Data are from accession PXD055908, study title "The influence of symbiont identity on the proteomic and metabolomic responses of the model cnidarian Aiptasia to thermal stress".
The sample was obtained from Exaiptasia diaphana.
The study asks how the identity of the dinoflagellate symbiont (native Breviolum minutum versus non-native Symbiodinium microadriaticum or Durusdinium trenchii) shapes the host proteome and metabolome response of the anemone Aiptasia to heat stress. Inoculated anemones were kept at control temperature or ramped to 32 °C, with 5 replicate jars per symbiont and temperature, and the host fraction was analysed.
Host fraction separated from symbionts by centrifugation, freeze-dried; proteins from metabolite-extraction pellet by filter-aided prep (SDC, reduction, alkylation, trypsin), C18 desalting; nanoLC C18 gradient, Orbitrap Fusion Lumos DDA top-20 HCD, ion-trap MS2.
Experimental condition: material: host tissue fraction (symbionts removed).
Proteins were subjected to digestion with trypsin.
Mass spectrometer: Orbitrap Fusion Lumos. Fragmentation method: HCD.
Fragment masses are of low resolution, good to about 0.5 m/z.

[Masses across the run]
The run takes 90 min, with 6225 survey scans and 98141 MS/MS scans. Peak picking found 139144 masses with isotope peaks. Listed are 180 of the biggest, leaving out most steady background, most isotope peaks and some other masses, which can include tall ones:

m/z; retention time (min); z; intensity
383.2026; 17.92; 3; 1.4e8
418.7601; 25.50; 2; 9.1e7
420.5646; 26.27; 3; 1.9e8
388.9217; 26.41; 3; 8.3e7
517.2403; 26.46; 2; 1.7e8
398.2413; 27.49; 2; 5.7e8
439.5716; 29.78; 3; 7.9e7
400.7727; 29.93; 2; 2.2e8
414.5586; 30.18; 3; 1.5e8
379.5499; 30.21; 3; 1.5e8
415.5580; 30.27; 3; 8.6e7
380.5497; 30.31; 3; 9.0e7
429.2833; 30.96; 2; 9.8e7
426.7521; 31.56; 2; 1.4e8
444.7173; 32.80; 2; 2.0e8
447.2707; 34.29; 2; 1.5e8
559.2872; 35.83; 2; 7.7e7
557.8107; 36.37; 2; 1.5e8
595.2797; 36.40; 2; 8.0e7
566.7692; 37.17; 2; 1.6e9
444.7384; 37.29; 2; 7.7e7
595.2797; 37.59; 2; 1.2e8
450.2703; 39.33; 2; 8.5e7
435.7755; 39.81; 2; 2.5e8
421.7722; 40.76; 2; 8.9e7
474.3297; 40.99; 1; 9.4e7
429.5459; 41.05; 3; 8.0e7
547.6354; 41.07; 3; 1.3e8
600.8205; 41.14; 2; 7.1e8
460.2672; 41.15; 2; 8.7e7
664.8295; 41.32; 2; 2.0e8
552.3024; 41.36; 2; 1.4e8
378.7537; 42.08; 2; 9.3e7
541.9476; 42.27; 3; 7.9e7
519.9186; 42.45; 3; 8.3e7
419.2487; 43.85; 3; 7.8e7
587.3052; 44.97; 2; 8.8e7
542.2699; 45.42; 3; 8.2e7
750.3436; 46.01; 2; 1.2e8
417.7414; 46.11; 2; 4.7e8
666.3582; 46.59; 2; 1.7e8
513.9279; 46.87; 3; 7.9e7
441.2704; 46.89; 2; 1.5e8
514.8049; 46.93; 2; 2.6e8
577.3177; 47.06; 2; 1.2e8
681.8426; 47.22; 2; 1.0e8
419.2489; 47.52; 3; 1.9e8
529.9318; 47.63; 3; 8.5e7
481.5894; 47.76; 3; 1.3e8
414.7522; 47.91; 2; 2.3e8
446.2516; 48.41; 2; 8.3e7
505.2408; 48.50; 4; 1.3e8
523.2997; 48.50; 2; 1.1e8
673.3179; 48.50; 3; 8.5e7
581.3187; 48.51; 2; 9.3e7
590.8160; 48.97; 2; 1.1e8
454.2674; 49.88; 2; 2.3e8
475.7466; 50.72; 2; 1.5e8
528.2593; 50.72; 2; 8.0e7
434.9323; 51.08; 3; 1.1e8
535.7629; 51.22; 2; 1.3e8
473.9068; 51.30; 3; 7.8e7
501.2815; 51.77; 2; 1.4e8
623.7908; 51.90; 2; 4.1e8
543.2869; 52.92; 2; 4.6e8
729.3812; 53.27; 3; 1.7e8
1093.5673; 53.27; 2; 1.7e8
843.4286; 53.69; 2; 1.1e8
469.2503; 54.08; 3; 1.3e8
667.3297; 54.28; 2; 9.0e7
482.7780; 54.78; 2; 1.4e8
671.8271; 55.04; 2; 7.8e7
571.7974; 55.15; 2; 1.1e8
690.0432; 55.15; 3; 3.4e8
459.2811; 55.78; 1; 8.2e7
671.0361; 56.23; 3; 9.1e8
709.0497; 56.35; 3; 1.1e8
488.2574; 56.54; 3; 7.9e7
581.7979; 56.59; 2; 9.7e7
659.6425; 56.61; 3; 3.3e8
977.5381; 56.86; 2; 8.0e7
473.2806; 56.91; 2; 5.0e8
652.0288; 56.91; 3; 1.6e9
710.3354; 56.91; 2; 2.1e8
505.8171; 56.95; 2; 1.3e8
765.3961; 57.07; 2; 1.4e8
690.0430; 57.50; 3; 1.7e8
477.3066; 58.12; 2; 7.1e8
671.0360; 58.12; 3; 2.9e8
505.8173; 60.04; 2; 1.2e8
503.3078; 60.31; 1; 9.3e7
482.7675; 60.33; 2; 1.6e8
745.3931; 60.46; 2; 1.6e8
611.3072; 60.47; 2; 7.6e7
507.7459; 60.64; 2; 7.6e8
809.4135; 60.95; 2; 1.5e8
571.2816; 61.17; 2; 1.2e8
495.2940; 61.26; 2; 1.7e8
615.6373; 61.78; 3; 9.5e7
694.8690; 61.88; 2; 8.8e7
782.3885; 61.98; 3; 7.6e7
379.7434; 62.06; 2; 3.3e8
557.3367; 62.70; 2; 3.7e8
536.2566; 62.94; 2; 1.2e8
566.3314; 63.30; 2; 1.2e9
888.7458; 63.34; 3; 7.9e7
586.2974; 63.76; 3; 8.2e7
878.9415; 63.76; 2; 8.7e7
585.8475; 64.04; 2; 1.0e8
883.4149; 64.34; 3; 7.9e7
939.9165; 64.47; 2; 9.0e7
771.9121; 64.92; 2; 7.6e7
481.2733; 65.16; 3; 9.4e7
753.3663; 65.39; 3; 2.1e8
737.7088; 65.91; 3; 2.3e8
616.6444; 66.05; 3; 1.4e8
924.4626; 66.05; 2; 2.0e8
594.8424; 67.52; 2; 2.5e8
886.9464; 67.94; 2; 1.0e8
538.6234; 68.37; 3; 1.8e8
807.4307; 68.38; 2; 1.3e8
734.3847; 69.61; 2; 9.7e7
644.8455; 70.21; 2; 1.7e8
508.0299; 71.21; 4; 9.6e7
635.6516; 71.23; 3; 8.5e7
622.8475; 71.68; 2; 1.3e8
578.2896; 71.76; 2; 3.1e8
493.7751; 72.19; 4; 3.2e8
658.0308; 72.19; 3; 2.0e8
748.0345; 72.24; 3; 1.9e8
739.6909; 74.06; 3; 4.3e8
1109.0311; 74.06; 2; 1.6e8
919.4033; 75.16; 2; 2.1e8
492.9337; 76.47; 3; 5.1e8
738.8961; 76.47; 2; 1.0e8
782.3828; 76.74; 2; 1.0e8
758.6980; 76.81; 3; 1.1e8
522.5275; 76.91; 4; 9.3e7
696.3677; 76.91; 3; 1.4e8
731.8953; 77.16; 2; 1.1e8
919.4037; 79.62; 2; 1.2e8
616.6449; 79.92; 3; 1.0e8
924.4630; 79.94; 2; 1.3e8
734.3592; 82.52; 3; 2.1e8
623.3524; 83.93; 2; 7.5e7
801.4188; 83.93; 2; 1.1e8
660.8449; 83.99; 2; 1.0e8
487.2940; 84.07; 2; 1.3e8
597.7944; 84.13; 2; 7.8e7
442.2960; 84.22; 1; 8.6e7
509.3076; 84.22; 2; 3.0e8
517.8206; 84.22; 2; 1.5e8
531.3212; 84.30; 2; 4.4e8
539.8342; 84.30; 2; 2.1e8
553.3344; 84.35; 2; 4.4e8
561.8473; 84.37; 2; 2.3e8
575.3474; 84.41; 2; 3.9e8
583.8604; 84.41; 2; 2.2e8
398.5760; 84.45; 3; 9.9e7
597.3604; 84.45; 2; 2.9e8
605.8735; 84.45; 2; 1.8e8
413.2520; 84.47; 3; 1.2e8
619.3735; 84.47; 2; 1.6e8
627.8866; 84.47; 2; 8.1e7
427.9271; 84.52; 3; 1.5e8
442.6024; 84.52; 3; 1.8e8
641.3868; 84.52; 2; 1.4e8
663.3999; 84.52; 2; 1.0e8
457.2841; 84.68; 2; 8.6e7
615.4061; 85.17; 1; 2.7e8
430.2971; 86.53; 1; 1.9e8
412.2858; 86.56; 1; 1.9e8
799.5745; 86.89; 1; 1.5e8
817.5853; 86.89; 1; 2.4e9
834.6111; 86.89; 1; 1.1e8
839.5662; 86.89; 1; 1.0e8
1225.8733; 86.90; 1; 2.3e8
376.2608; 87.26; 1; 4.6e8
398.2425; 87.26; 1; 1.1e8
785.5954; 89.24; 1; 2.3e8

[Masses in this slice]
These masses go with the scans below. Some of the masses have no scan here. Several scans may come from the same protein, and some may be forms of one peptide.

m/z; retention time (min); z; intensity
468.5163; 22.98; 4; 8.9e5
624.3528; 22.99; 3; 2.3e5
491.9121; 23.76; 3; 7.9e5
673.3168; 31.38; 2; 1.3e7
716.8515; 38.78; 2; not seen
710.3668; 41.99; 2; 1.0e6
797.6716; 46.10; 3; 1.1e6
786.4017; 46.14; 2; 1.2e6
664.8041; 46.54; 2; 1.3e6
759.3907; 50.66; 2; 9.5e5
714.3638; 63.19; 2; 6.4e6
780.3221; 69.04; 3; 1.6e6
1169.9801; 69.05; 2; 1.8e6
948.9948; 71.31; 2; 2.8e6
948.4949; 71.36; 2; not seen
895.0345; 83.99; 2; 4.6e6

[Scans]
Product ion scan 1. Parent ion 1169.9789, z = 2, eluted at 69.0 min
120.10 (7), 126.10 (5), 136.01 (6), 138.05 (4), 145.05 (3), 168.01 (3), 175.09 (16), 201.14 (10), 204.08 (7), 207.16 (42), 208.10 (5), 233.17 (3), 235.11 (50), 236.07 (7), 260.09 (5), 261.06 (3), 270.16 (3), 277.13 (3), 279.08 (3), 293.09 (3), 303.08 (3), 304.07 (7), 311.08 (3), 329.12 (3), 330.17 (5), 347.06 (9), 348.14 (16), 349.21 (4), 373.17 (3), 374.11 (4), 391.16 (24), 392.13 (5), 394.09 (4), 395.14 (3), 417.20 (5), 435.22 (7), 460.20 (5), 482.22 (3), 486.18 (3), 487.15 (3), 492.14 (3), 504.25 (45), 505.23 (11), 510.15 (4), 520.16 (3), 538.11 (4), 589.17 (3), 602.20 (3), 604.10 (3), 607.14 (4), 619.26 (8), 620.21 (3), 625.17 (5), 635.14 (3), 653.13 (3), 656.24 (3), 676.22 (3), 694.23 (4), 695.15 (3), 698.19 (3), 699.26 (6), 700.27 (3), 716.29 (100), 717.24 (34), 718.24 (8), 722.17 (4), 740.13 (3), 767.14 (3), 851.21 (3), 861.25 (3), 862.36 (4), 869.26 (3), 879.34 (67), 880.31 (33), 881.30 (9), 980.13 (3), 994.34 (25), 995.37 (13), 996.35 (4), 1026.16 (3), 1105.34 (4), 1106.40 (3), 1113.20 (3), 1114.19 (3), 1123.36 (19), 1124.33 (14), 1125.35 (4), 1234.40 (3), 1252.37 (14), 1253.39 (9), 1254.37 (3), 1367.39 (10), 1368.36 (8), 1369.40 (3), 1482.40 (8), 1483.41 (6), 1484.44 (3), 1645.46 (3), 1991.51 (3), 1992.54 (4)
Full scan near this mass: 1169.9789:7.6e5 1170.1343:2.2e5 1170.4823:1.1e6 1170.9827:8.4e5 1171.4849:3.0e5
Ranking:
- SFISSGDYDDEEDYPDLSER (high, 99%)
Fragment assignments: {"y1 +R": 175.09, "y2 +E": 304.07, "y3 +S": 391.16, "y4 +L": 504.25, "y5 +D": 619.26, "y6 +P": 716.29, "y7 +Y": 879.34, "y8 +D": 994.34, "y9 +E": 1123.36, "y10 +E": 1252.37, "y11 +D": 1367.39, "y12 +D": 1482.40, "b2 +SF": 235.11, "b3 +I": 348.14, "b4 +S": 435.22, "b7 +SGD": 694.23, "y3-H2O": 373.17, "y3-NH3": 374.11, "y4-H2O": 486.18, "y5-NH3": 602.20, "y6-H2O": 698.19, "y6-NH3": 699.26, "y7-H2O": 861.25, "y7-NH3": 862.36, "y9-H2O": 1105.34, "y10-H2O": 1234.40, "b3-H2O": 330.17, "b4-H2O": 417.20, "b7-H2O": 676.22, "a2": 207.16, "imm F": 120.10, "imm Y": 136.01, "y3 iso1": 392.13, "y4 iso1": 505.23, "y5 iso1": 620.21, "y6-NH3 iso1": 700.27, "y6 iso1": 717.24, "y7 iso1": 880.31, "y8 iso1": 995.37, "y9 iso1": 1124.33, "y10 iso1": 1253.39, "y11 iso1": 1368.36, "y12 iso1": 1483.41}

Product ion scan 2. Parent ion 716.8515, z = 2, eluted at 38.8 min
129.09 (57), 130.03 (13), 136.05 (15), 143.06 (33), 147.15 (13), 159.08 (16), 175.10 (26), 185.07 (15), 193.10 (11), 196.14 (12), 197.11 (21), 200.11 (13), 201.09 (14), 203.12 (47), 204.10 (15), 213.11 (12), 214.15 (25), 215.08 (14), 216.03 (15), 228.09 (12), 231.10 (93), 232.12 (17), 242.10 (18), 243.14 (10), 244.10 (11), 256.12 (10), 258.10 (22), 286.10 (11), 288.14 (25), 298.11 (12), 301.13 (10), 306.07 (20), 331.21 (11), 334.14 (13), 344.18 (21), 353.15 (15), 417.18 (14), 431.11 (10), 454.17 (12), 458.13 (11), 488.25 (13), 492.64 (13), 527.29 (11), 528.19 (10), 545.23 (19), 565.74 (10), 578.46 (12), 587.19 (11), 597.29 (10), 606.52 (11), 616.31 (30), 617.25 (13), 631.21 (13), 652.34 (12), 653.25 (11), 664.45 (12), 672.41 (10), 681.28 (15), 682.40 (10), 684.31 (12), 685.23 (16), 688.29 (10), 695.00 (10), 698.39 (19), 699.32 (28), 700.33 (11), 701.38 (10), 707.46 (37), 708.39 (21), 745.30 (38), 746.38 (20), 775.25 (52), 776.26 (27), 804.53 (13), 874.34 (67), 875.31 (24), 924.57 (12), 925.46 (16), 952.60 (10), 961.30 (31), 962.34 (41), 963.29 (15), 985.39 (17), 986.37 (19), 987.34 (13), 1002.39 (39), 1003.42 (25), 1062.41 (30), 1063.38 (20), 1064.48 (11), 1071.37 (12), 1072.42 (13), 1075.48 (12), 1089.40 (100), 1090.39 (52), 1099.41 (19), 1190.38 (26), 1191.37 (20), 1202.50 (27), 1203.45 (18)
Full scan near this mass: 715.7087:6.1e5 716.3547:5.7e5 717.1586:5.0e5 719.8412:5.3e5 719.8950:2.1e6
Ranking:
- TELSQEEAQEIR (high, 99%)
Fragment assignments: {"y1 +R": 175.10, "y2 +I": 288.14, "y3 +E": 417.18, "y4 +Q": 545.23, "y5 +A": 616.31, "y6 +E": 745.30, "y7 +E": 874.34, "y8 +Q": 1002.39, "y9 +S": 1089.40, "y10 +L": 1202.50, "b2 +TE": 231.10, "b3 +L": 344.18, "b4 +S": 431.11, "b6 +QE": 688.29, "y8-NH3": 985.39, "y9-NH3": 1072.42, "a2": 203.12, "p-H2O(2+)": 707.46, "y5 iso1": 617.25, "y6 iso1": 746.38, "y7 iso1": 875.31, "y8 iso1": 1003.42, "y9 iso1": 1090.39, "y10 iso1": 1203.45}

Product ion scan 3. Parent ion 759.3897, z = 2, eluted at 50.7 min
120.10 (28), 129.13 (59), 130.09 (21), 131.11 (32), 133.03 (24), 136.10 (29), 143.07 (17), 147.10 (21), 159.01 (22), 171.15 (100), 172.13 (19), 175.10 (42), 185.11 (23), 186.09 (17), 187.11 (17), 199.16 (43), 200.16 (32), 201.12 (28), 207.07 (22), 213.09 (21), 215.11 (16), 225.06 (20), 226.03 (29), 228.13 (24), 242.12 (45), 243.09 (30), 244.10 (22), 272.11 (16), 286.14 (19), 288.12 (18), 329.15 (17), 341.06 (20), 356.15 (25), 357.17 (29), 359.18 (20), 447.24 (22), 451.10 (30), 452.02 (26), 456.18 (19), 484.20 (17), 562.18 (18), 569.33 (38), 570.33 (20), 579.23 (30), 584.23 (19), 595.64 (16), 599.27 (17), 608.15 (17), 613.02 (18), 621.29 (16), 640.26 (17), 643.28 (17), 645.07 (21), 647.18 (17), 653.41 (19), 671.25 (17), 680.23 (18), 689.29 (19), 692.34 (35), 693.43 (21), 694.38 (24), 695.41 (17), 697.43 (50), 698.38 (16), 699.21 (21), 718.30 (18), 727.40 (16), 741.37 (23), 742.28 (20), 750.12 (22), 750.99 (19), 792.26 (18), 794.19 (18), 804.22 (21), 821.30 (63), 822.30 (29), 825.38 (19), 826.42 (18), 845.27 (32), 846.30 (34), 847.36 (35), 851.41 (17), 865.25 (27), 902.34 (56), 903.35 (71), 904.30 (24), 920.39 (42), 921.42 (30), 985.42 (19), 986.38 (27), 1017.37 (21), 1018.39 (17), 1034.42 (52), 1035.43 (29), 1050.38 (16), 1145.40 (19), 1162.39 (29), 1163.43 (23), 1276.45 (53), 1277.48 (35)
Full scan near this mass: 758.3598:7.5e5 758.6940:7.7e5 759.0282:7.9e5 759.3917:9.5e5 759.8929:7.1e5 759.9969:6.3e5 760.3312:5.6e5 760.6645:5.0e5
Ranking:
- LQNQNVELQFER (high, 99%)
Fragment assignments: {"y1 +R": 175.10, "y3 +FE": 451.10, "y4 +Q": 579.23, "y5 +L": 692.34, "y6 +E": 821.30, "y7 +V": 920.39, "y8 +N": 1034.42, "y9 +Q": 1162.39, "y10 +N": 1276.45, "b2 +LQ": 242.12, "b3 +N": 356.15, "b4 +Q": 484.20, "b6 +NV": 697.43, "y4-NH3": 562.18, "b2-NH3": 225.06, "b6-NH3": 680.23, "a4": 456.18, "imm F": 120.10, "b6 iso1": 698.38, "y6 iso1": 822.30, "y7 iso1": 921.42, "y8 iso1": 1035.43, "y9 iso1": 1163.43, "y10 iso1": 1277.48}

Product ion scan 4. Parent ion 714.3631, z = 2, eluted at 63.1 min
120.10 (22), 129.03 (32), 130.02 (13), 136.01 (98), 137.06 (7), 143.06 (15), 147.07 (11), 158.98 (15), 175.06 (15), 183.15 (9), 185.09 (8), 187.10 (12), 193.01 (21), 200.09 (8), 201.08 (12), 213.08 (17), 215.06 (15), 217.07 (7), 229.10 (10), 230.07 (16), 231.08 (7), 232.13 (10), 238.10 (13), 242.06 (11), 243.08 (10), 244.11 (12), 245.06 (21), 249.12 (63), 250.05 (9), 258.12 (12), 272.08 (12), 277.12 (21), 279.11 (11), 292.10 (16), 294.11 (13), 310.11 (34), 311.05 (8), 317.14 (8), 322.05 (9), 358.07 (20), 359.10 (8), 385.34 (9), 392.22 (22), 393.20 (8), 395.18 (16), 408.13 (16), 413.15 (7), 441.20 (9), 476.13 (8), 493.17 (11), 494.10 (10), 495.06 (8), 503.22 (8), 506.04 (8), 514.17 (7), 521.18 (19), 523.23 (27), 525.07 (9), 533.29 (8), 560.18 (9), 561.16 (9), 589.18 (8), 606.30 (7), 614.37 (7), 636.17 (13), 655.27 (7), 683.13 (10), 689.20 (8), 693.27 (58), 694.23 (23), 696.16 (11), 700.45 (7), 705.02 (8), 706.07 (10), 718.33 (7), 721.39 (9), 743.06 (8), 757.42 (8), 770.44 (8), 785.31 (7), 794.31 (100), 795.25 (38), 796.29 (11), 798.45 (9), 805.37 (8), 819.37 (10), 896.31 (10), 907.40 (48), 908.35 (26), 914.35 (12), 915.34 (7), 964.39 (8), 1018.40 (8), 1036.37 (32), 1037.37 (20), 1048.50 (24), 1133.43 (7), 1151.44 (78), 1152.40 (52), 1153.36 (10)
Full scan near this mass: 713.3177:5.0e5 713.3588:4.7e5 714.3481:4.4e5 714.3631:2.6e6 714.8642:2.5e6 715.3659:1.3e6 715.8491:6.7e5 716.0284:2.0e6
Ranking:
- LYDELTGIQYGR (high, 99%)
Fragment assignments: {"y1 +R": 175.06, "y2 +G": 232.13, "y3 +Y": 395.18, "y4 +Q": 523.23, "y5 +I": 636.17, "y6 +G": 693.27, "y7 +T": 794.31, "y8 +L": 907.40, "y9 +E": 1036.37, "y10 +D": 1151.44, "b2 +LY": 277.12, "b3 +D": 392.22, "b4 +E": 521.18, "y2-NH3": 215.06, "y4-NH3": 506.04, "y9-H2O": 1018.40, "y10-H2O": 1133.43, "b4-H2O": 503.22, "a2": 249.12, "a4": 493.17, "a5": 606.30, "imm Y": 136.01, "y6 iso1": 694.23, "y7 iso1": 795.25, "y8 iso1": 908.35, "y9 iso1": 1037.37, "y10 iso1": 1152.40}

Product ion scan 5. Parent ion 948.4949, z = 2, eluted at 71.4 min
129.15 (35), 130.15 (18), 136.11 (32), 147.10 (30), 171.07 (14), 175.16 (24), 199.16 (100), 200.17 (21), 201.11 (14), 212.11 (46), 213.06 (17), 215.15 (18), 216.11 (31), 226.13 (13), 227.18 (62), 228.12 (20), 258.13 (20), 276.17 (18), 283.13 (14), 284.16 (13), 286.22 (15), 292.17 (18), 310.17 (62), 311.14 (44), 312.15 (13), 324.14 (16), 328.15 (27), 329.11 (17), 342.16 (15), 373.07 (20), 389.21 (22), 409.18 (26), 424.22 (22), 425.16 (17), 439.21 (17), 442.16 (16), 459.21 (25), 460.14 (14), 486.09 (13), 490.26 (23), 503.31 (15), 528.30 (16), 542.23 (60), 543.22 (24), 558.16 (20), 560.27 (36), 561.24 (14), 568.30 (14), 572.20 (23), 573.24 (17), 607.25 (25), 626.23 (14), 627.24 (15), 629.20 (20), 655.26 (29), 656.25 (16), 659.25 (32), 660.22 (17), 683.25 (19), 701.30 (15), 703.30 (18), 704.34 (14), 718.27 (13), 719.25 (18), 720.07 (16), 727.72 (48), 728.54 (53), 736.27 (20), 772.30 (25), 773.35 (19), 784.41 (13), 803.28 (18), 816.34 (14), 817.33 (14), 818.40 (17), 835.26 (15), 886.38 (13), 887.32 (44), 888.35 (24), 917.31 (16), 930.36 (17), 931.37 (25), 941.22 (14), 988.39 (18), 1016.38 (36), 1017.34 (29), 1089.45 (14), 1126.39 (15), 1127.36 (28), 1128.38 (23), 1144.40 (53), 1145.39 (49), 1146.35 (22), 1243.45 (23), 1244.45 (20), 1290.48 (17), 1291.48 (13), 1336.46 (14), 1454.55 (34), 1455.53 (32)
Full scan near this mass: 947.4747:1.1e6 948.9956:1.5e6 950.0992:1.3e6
Ranking:
- LITNPNVQEDLSYVYK (high, 99%)
Fragment assignments: {"y1 +K": 147.10, "y2 +Y": 310.17, "y3 +V": 409.18, "y4 +Y": 572.20, "y5 +S": 659.25, "y6 +L": 772.30, "y7 +D": 887.32, "y8 +E": 1016.38, "y9 +Q": 1144.40, "y10 +V": 1243.45, "y12 +PN": 1454.55, "y12(2+)": 727.72, "b2 +LI": 227.18, "b3 +T": 328.15, "b4 +N": 442.16, "y1-H2O": 129.15, "y2-H2O": 292.17, "b4-H2O": 424.22, "a2": 199.16, "imm Y": 136.11, "y5 iso1": 660.22, "y7 iso1": 888.35, "y8 iso1": 1017.34, "y10 iso1": 1244.45, "y12 iso1": 1455.53}

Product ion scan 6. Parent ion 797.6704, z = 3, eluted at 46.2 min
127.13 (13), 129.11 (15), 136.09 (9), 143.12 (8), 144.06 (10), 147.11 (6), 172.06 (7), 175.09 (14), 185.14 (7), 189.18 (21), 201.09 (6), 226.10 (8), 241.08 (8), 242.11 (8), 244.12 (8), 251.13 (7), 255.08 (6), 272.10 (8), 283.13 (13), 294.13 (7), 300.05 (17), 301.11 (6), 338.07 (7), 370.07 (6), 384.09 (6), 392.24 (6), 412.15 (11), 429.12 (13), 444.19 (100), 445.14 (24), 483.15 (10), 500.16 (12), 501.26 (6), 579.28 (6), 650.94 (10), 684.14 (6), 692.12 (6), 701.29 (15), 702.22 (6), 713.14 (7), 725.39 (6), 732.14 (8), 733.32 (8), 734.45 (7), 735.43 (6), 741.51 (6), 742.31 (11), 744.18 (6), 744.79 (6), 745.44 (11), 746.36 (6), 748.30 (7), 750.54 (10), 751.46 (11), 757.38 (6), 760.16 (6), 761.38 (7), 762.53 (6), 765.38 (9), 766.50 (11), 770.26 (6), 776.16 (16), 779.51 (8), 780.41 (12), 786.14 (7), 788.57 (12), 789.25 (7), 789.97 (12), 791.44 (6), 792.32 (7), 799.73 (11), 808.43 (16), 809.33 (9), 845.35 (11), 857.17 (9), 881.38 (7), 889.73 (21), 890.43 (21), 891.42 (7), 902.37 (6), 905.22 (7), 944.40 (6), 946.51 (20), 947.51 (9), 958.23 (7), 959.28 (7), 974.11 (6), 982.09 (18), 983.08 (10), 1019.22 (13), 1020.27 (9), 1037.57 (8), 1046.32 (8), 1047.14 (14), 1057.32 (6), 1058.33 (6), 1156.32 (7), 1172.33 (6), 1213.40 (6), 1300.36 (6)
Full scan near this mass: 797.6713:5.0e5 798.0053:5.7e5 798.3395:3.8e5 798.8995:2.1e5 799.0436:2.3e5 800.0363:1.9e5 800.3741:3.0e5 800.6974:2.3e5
Ranking:
- (cam)-NQEALYDVTSGHNEGC(cam)DPGDR (fairly high, 85%)
Fragment assignments: {"y1 +R": 175.09, "y4 +PGD": 444.19, "y7 +GC(cam)D": 776.16, "y8 +E": 905.22, "y9 +N": 1019.22, "y10 +H": 1156.32, "y11 +G": 1213.40, "y12 +S": 1300.36, "y12(2+)": 650.94, "y16(2+)": 889.73, "y17(2+) +L": 946.51, "y18(2+) +A": 982.09, "y19(2+) +E": 1046.32, "b1 +(cam)-N": 172.06, "b2 +Q": 300.05, "b3 +E": 429.12, "b4 +A": 500.16, "b2-NH3": 283.13, "b3-NH3": 412.15, "b4-NH3": 483.15, "a1": 144.06, "a6": 748.30, "y13(2+) or y6-H2O": 701.29, "y15(2+) or b14(2+)": 808.43, "imm Y": 136.09, "y4 iso1": 445.14, "y9 iso1": 1020.27}

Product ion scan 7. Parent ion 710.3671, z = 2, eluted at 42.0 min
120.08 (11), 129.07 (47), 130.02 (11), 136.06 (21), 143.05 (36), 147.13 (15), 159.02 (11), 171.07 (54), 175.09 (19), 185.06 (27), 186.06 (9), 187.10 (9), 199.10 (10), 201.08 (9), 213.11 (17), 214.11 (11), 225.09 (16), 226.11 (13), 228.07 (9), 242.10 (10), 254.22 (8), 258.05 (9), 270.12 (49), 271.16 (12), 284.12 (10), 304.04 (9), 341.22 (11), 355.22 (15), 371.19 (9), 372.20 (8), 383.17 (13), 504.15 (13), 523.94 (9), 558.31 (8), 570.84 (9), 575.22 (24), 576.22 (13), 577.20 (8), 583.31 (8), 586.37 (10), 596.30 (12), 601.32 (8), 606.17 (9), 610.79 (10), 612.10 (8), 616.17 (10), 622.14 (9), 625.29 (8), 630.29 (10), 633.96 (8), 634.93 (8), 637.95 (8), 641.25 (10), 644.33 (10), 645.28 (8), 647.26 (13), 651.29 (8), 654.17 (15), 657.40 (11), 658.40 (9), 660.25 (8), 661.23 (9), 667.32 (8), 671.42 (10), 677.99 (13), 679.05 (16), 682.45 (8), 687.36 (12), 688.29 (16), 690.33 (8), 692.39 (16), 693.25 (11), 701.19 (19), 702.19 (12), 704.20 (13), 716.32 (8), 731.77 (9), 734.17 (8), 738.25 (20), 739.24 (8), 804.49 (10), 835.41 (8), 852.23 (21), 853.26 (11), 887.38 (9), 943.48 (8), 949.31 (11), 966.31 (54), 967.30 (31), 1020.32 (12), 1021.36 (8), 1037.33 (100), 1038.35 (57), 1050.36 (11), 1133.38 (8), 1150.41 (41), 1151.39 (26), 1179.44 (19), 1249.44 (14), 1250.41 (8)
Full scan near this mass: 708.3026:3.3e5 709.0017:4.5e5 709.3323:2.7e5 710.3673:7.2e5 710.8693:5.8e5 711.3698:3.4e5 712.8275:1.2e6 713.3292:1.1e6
Ranking:
- AVVIANNYAAEER (high, 99%)
Fragment assignments: {"y1 +R": 175.09, "y2 +E": 304.04, "y4 +AE": 504.15, "y5 +A": 575.22, "y6 +Y": 738.25, "y7 +N": 852.23, "y8 +N": 966.31, "y9 +A": 1037.33, "y10 +I": 1150.41, "y11 +V": 1249.44, "y11(2+)": 625.29, "b2 +AV": 171.07, "b3 +V": 270.12, "b4 +I": 383.17, "y5-NH3": 558.31, "y8-NH3": 949.31, "y9-NH3": 1020.32, "a2": 143.05, "a3": 242.10, "a4": 355.22, "p-H2O(2+)": 701.19, "imm Y": 136.06, "y6 iso1": 739.24, "y7 iso1": 853.26, "y8 iso1": 967.30, "y9-NH3 iso1": 1021.36, "y9 iso1": 1038.35, "y10 iso1": 1151.39, "y11 iso1": 1250.41}

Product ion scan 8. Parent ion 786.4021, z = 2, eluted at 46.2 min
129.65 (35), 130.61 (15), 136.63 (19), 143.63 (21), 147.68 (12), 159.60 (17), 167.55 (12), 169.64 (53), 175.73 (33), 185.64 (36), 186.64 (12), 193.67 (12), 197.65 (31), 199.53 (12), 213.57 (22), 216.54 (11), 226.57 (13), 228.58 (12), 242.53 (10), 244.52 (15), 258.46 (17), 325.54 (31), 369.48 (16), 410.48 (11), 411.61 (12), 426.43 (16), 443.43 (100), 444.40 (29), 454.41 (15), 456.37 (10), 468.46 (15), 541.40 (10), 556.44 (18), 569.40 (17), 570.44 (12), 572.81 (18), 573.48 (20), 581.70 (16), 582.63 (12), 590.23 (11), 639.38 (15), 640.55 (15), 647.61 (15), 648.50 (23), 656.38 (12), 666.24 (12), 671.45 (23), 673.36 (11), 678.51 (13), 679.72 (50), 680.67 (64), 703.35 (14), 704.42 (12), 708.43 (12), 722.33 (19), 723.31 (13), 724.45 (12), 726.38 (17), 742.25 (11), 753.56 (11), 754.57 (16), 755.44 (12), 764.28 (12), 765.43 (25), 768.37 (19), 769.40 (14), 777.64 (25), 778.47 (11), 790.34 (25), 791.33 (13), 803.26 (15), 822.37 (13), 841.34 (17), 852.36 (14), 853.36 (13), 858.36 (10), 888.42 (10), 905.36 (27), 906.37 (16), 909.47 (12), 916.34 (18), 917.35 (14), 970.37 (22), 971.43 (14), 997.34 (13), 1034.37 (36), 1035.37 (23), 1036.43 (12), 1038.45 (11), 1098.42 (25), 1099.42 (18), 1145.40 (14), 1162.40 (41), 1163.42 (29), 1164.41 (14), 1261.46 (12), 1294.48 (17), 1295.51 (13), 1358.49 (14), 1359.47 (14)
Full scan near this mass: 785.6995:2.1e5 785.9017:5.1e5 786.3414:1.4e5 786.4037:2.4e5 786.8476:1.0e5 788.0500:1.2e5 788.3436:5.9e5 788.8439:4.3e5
Ranking:
- VIPVQEDSM(ox)IPGNR selected as M+1 (high, 99%)
Fragment assignments: {"y4": 443.43, "y5 +I": 556.44, "y6 +M(ox)": 703.35, "y7 +S": 790.34, "y8 +D": 905.36, "y9 +E": 1034.37, "y10 +Q": 1162.40, "y11 +V": 1261.46, "y12 +P": 1358.49, "y12(2+)": 679.72, "b6": 666.24, "b7-NH3": 764.28, "b9-H2O": 997.34, "y4 iso1": 444.40, "y7 iso1": 791.33, "y8 iso1": 906.37, "y9 iso1": 1035.37, "y10 iso1": 1163.42, "y12 iso1": 1359.47}

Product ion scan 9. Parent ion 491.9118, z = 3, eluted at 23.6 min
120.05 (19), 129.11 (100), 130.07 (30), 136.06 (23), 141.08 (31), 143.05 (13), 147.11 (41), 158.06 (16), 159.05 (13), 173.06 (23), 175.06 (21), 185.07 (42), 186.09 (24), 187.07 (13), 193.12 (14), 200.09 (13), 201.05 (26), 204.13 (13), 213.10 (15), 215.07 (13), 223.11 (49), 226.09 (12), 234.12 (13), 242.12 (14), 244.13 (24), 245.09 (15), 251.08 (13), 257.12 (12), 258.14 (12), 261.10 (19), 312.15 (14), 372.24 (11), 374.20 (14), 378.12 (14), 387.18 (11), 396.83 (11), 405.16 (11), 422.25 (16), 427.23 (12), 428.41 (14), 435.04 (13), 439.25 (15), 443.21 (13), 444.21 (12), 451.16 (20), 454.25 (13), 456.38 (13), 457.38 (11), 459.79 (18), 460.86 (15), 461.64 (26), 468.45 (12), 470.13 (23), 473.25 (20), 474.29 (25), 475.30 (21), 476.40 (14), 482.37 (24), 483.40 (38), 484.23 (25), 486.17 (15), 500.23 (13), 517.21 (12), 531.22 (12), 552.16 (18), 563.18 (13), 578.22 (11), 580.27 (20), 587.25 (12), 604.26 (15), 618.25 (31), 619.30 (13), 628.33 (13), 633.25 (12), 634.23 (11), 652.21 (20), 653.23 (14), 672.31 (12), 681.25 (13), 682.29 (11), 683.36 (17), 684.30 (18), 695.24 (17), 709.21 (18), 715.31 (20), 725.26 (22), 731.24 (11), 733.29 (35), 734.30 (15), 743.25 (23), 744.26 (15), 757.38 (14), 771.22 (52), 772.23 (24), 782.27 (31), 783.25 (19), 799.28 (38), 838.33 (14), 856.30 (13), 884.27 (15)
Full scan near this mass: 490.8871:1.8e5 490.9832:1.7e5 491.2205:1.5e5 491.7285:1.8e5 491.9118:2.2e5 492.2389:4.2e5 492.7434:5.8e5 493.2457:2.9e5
Ranking:
- KQQDQDLDEINK (high, 98%)
Fragment assignments: {"y1 +K": 147.11, "y2 +N": 261.10, "y3 +I": 374.20, "y5 +DE": 618.25, "y6 +L": 731.24, "b2 +KQ": 257.12, "b4 +QD": 500.23, "b5 +Q": 628.33, "b6 +D": 743.25, "b6(2+)": 372.24, "b7 +L": 856.30, "b2(2+) or y1-H2O": 129.11, "y5 iso1": 619.30}

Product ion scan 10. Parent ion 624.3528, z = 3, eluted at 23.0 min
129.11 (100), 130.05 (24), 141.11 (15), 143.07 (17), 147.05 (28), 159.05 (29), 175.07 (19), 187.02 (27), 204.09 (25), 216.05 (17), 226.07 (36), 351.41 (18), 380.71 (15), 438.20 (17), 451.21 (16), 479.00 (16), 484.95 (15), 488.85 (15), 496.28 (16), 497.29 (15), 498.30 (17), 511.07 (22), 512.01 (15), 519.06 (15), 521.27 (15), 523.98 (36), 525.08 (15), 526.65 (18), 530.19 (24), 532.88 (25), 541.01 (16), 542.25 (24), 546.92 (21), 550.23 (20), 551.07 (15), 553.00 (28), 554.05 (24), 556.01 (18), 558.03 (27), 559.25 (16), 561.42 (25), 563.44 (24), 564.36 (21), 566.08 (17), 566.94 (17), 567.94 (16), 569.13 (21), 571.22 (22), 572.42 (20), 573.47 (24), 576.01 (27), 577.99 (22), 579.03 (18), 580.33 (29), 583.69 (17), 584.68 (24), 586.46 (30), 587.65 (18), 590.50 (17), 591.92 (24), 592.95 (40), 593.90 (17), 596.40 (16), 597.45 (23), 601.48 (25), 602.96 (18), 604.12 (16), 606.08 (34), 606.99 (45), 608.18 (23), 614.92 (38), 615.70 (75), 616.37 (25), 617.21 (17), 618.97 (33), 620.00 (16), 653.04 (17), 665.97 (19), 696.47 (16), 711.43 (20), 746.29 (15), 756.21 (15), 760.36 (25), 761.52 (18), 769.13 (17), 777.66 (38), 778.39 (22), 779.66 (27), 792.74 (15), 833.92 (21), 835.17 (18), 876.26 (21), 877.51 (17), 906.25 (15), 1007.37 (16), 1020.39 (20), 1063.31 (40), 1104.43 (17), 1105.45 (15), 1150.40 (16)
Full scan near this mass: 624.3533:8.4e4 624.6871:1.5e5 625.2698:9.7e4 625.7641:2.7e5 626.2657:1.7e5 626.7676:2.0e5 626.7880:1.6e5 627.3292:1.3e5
Ranking:
- TSKPKPKPDNNTLVFGK (high, 99%)
Fragment assignments: {"y1 +K": 147.05, "y2 +G": 204.09, "y4(2+) +VF": 226.07, "y5 +L": 563.44, "y7 +NT": 778.39, "y9 +DN": 1007.37, "y10 +P": 1104.43, "y10(2+)": 553.00, "y14(2+)": 777.66, "b5": 542.25, "b13(2+)": 711.43, "y1-H2O": 129.11, "y10 iso1": 1105.45}

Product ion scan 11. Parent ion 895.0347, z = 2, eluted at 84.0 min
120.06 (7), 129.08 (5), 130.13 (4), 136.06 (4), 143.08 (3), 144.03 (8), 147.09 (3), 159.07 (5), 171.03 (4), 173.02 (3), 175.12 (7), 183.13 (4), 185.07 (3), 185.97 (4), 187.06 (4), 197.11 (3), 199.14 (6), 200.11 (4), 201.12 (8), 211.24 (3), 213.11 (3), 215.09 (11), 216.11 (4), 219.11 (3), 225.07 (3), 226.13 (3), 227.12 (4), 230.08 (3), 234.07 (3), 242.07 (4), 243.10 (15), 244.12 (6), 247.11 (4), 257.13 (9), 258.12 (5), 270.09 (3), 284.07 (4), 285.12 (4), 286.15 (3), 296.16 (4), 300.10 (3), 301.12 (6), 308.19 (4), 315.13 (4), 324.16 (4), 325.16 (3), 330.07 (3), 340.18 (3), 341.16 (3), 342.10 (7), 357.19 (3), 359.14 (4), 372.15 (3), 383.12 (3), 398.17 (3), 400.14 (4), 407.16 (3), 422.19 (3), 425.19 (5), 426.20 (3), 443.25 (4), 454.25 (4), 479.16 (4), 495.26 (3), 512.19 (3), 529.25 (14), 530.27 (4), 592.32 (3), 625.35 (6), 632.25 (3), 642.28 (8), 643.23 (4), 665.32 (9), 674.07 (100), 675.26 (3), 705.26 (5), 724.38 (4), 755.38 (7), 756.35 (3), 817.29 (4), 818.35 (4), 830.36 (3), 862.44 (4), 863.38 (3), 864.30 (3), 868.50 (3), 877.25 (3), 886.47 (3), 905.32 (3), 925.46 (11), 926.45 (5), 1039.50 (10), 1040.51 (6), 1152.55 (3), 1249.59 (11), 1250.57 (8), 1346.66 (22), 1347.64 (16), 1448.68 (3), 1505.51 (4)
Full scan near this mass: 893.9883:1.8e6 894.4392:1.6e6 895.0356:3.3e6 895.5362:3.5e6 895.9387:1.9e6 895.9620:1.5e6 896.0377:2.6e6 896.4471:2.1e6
Ranking:
- ELVTPPLNGLILPGVTR (high, 99%)
Fragment assignments: {"y1 +R": 175.12, "y5": 529.25, "y6 +L": 642.28, "y7 +I": 755.38, "y8 +L": 868.50, "y9 +G": 925.46, "y10 +N": 1039.50, "y11 +L": 1152.55, "y12 +P": 1249.59, "y13 +P": 1346.66, "y13(2+)": 674.07, "y14(2+) +T": 724.38, "b2 +EL": 243.10, "b3 +V": 342.10, "b4 +T": 443.25, "b8": 864.30, "y3-H2O": 357.19, "b2-H2O": 225.07, "b3-H2O": 324.16, "b4-H2O": 425.19, "a2": 215.09, "y13-H2O(2+) or y13-NH3(2+)": 665.32, "y5 iso1": 530.27, "y6 iso1": 643.23, "y7 iso1": 756.35, "y9 iso1": 926.45, "y10 iso1": 1040.51, "y12 iso1": 1250.57, "y13 iso1": 1347.64}

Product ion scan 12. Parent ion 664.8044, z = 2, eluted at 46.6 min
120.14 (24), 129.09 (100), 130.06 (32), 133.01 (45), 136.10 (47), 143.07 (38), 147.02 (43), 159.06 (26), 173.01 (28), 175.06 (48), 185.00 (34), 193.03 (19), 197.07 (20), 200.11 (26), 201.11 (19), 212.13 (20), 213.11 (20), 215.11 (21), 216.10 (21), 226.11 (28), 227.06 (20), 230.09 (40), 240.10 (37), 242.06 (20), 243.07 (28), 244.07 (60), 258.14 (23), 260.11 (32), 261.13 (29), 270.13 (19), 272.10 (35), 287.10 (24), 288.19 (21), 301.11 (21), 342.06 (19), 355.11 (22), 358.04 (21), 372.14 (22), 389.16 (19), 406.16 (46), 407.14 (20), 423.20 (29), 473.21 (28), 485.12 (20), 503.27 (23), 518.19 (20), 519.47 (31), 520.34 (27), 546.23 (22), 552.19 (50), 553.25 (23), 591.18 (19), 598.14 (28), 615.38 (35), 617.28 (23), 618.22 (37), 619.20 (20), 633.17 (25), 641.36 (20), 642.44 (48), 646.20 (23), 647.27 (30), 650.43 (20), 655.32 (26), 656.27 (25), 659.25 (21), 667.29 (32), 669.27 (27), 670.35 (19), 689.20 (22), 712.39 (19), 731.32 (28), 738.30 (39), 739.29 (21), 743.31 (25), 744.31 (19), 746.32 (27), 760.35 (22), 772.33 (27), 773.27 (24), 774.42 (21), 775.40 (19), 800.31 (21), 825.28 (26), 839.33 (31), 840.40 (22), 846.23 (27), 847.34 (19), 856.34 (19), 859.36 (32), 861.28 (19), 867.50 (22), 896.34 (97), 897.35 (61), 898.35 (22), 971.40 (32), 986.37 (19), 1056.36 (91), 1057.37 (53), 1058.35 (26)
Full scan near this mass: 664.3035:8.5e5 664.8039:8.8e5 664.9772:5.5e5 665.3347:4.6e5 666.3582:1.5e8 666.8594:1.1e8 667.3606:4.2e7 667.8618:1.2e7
Relative to scan 9, the neutral mass is about 145.12 Da lighter. Recurring here: that scan's y1, y5 and y6. Moved by the same mass: that scan's b4 to 355.11 (b3 here), b6 to 598.14 (b5 here).
Ranking:
- (pyro)-QQDQDLDEINK (fairly high, 90%)
Fragment assignments: {"y1 +K": 147.02, "y4 +EIN": 503.27, "y5 +D": 618.22, "y6 +L": 731.32, "y7 +D": 846.23, "b2 +(pyro)-QQ": 240.10, "b3 +D": 355.11, "b5 +QD": 598.14, "y1-H2O": 129.09, "y2-H2O": 243.07, "a2": 212.13}

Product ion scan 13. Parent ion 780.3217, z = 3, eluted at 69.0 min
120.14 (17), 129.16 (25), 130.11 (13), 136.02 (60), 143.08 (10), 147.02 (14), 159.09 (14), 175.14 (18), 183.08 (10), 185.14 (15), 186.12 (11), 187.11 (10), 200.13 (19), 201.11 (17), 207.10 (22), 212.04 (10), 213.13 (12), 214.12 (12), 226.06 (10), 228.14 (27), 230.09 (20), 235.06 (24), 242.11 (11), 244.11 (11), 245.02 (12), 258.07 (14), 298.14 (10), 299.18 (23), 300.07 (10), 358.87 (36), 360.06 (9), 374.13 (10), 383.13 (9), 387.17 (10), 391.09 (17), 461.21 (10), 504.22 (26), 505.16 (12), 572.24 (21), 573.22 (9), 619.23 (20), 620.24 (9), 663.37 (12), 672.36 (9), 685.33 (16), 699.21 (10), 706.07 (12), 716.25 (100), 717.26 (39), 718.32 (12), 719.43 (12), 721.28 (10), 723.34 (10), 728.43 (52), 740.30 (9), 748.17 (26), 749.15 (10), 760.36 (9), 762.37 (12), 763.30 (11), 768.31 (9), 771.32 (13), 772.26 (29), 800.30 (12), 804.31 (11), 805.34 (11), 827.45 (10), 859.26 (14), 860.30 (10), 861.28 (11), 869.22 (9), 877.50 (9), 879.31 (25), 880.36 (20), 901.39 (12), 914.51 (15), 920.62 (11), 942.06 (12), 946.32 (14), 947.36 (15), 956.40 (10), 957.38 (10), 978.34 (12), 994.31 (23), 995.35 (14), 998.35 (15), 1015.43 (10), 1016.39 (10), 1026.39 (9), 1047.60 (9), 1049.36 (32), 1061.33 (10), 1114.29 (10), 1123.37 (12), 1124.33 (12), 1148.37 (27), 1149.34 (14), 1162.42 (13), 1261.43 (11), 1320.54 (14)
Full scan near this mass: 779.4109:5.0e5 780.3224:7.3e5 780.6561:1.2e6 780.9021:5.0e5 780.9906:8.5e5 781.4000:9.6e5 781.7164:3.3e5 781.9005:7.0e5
Same neutral mass as scan 1, in a different charge state and at about the same time. Shared peaks include scan 1's y1, y3, y4, y5, y6, y7, y8 and y9.
Ranking:
- SFISSGDYDDEEDYPDLSER (high, 99%)
Fragment assignments: {"y1 +R": 175.14, "y3 +SE": 391.09, "y4 +L": 504.22, "y5 +D": 619.23, "y6 +P": 716.25, "y6(2+)": 358.87, "y7 +Y": 879.31, "y8 +D": 994.31, "y9 +E": 1123.37, "b2 +SF": 235.06, "y3-NH3": 374.13, "y6-NH3": 699.21, "imm F": 120.14, "imm Y": 136.02, "y5 iso1": 620.24, "y6 iso1": 717.26, "y8 iso1": 995.35}

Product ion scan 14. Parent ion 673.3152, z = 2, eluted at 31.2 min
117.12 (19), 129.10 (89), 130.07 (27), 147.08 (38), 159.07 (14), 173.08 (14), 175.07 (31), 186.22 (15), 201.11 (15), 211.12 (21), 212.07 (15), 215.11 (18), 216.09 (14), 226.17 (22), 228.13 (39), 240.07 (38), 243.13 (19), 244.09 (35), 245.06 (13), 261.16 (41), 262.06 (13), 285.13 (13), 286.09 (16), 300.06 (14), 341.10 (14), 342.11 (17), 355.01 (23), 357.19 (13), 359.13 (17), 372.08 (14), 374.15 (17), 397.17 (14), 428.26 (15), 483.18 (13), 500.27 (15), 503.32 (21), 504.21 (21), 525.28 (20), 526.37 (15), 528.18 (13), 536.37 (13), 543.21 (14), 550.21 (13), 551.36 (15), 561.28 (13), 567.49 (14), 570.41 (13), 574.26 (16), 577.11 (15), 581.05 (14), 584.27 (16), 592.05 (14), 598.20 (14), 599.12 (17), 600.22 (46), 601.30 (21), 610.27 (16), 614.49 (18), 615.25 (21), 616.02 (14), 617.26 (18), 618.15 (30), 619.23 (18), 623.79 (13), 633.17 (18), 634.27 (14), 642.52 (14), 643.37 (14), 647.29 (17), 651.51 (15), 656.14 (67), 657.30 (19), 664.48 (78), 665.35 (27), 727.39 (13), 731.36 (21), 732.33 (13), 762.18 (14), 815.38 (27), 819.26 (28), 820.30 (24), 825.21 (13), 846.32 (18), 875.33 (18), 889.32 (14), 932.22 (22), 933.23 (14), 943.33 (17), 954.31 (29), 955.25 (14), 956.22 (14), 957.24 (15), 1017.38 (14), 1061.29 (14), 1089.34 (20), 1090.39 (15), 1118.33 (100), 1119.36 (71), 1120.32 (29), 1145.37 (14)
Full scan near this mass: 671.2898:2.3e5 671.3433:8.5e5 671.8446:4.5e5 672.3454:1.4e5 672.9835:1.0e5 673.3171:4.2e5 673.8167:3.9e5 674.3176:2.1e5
Against scan 12, this peptide measures about 17.02 Da heavier. Recurring here: that scan's y1, y4, y5, y6 and y7. Shifted by that mass: scan 12's b3 to 372.08, b5 to 615.25.
Ranking:
- QQDQDLDEINK (high, 99%)
Fragment assignments: {"y1 +K": 147.08, "y2 +N": 261.16, "y3 +I": 374.15, "y4 +E": 503.32, "y5 +D": 618.15, "y6 +L": 731.36, "y7 +D": 846.32, "y9 +DQ": 1089.34, "b3 +QQD": 372.08, "b4 +Q": 500.27, "b5 +D": 615.25, "y1-H2O": 129.10, "y2-H2O": 243.13, "y2-NH3": 244.09, "b2-NH3": 240.07, "b3-NH3": 355.01, "b4-NH3": 483.18, "b5-NH3": 598.20, "b8-H2O": 954.31, "p-H2O(2+)": 664.48, "b8-H2O iso1": 955.25, "y9 iso1": 1090.39}

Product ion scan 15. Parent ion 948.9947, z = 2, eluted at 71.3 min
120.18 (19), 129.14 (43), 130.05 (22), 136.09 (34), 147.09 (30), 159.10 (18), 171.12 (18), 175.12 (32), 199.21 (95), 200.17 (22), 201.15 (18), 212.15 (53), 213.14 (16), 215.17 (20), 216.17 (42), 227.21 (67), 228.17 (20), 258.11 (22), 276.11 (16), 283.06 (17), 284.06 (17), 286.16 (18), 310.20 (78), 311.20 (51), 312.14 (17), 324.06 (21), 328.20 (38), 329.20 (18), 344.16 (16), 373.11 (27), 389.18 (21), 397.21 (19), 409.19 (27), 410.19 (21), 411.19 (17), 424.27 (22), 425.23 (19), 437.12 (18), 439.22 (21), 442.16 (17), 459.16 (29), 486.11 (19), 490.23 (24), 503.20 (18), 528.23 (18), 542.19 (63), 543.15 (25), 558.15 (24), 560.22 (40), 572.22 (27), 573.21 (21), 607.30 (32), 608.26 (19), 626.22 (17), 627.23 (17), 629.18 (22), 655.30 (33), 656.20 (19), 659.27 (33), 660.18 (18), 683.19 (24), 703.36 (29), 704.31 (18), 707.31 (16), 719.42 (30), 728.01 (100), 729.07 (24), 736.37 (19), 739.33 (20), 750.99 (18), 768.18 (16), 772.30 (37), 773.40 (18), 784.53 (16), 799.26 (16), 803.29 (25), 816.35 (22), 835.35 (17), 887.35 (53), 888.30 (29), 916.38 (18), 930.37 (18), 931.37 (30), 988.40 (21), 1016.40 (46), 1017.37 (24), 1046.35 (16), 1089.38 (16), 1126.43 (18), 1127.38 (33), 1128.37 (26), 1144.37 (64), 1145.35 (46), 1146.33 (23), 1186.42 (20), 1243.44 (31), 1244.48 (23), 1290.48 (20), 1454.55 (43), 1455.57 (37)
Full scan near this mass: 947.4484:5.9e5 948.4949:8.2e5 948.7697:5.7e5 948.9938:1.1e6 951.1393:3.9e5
Ranking:
- LITNPNVQEDLSYVYK selected as M+1 (high, 99%)
Fragment assignments: {"y1 +K": 147.09, "y2 +Y": 310.20, "y3 +V": 409.19, "y4 +Y": 572.22, "y5 +S": 659.27, "y6 +L": 772.30, "y7 +D": 887.35, "y8 +E": 1016.40, "y9 +Q": 1144.37, "y10 +V": 1243.44, "y12 +PN": 1454.55, "y12(2+)": 728.01, "y14(2+) +TN": 835.35, "b2 +LI": 227.21, "b3 +T": 328.20, "b4 +N": 442.16, "y1-H2O": 129.14, "y9-H2O": 1126.43, "b4-H2O": 424.27, "a2": 199.21, "imm Y": 136.09, "y5 iso1": 660.18, "y6 iso1": 773.40, "y7 iso1": 888.30, "y8 iso1": 1017.37, "y9 iso1": 1145.35, "y10 iso1": 1244.48, "y12 iso1": 1455.57}

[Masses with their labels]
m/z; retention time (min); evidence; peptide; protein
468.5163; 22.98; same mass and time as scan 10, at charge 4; TSKPKPKPDNNTLVFGK; Branched-chain-amino-acid aminotransferase (A0A913Y091)
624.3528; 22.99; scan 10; TSKPKPKPDNNTLVFGK; Branched-chain-amino-acid aminotransferase (A0A913Y091)
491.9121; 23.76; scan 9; KQQDQDLDEINK; EF-hand domain-containing protein (A0A913Y813)
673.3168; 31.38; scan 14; QQDQDLDEINK; EF-hand domain-containing protein (A0A913Y813)
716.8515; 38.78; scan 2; TELSQEEAQEIR; Phosphoinositide phospholipase C (A0A913XLZ0)
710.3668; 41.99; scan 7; AVVIANNYAAEER; Uncharacterized protein (A0A913WV04)
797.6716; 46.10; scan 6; (cam)-NQEALYDVTSGHNEGC(cam)DPGDR; Tripeptidyl-peptidase 1 (A0A913XXA2)
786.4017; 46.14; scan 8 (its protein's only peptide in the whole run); VIPVQEDSM(ox)IPGNR selected as M+1; 5-oxoprolinase (A0A913YF50) (rests on one peptide)
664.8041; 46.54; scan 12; (pyro)-QQDQDLDEINK; EF-hand domain-containing protein (A0A913Y813)
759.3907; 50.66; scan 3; LQNQNVELQFER; Uncharacterized protein (A0A913WV04)
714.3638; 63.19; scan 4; LYDELTGIQYGR; Branched-chain-amino-acid aminotransferase (A0A913Y091)
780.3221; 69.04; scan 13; SFISSGDYDDEEDYPDLSER; EF-hand domain-containing protein (A0A913Y813)
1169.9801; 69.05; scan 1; SFISSGDYDDEEDYPDLSER; EF-hand domain-containing protein (A0A913Y813)
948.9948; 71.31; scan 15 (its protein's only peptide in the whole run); LITNPNVQEDLSYVYK selected as M+1; Uroporphyrinogen decarboxylase (A0A913WXR3) (rests on one peptide)
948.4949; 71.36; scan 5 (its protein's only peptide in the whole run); LITNPNVQEDLSYVYK; Uroporphyrinogen decarboxylase (A0A913WXR3) (rests on one peptide)
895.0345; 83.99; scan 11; ELVTPPLNGLILPGVTR; Branched-chain-amino-acid aminotransferase (A0A913Y091)

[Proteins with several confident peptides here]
- Scans 1, 9, 12, 13 and 14: 3 peptides of EF-hand domain-containing protein (A0A913Y813). These scans cover residues 16-47 of its 148 residues.
- Scans 3 and 7: 2 peptides of Uncharacterized protein (A0A913WV04). These scans cover residues 608-619 and 1328-1340 of its 1416 residues.
- Scans 4, 10 and 11: 3 peptides of Branched-chain-amino-acid aminotransferase (A0A913Y091). These scans cover residues 54-70, 294-310 and 383-394 of its 406 residues.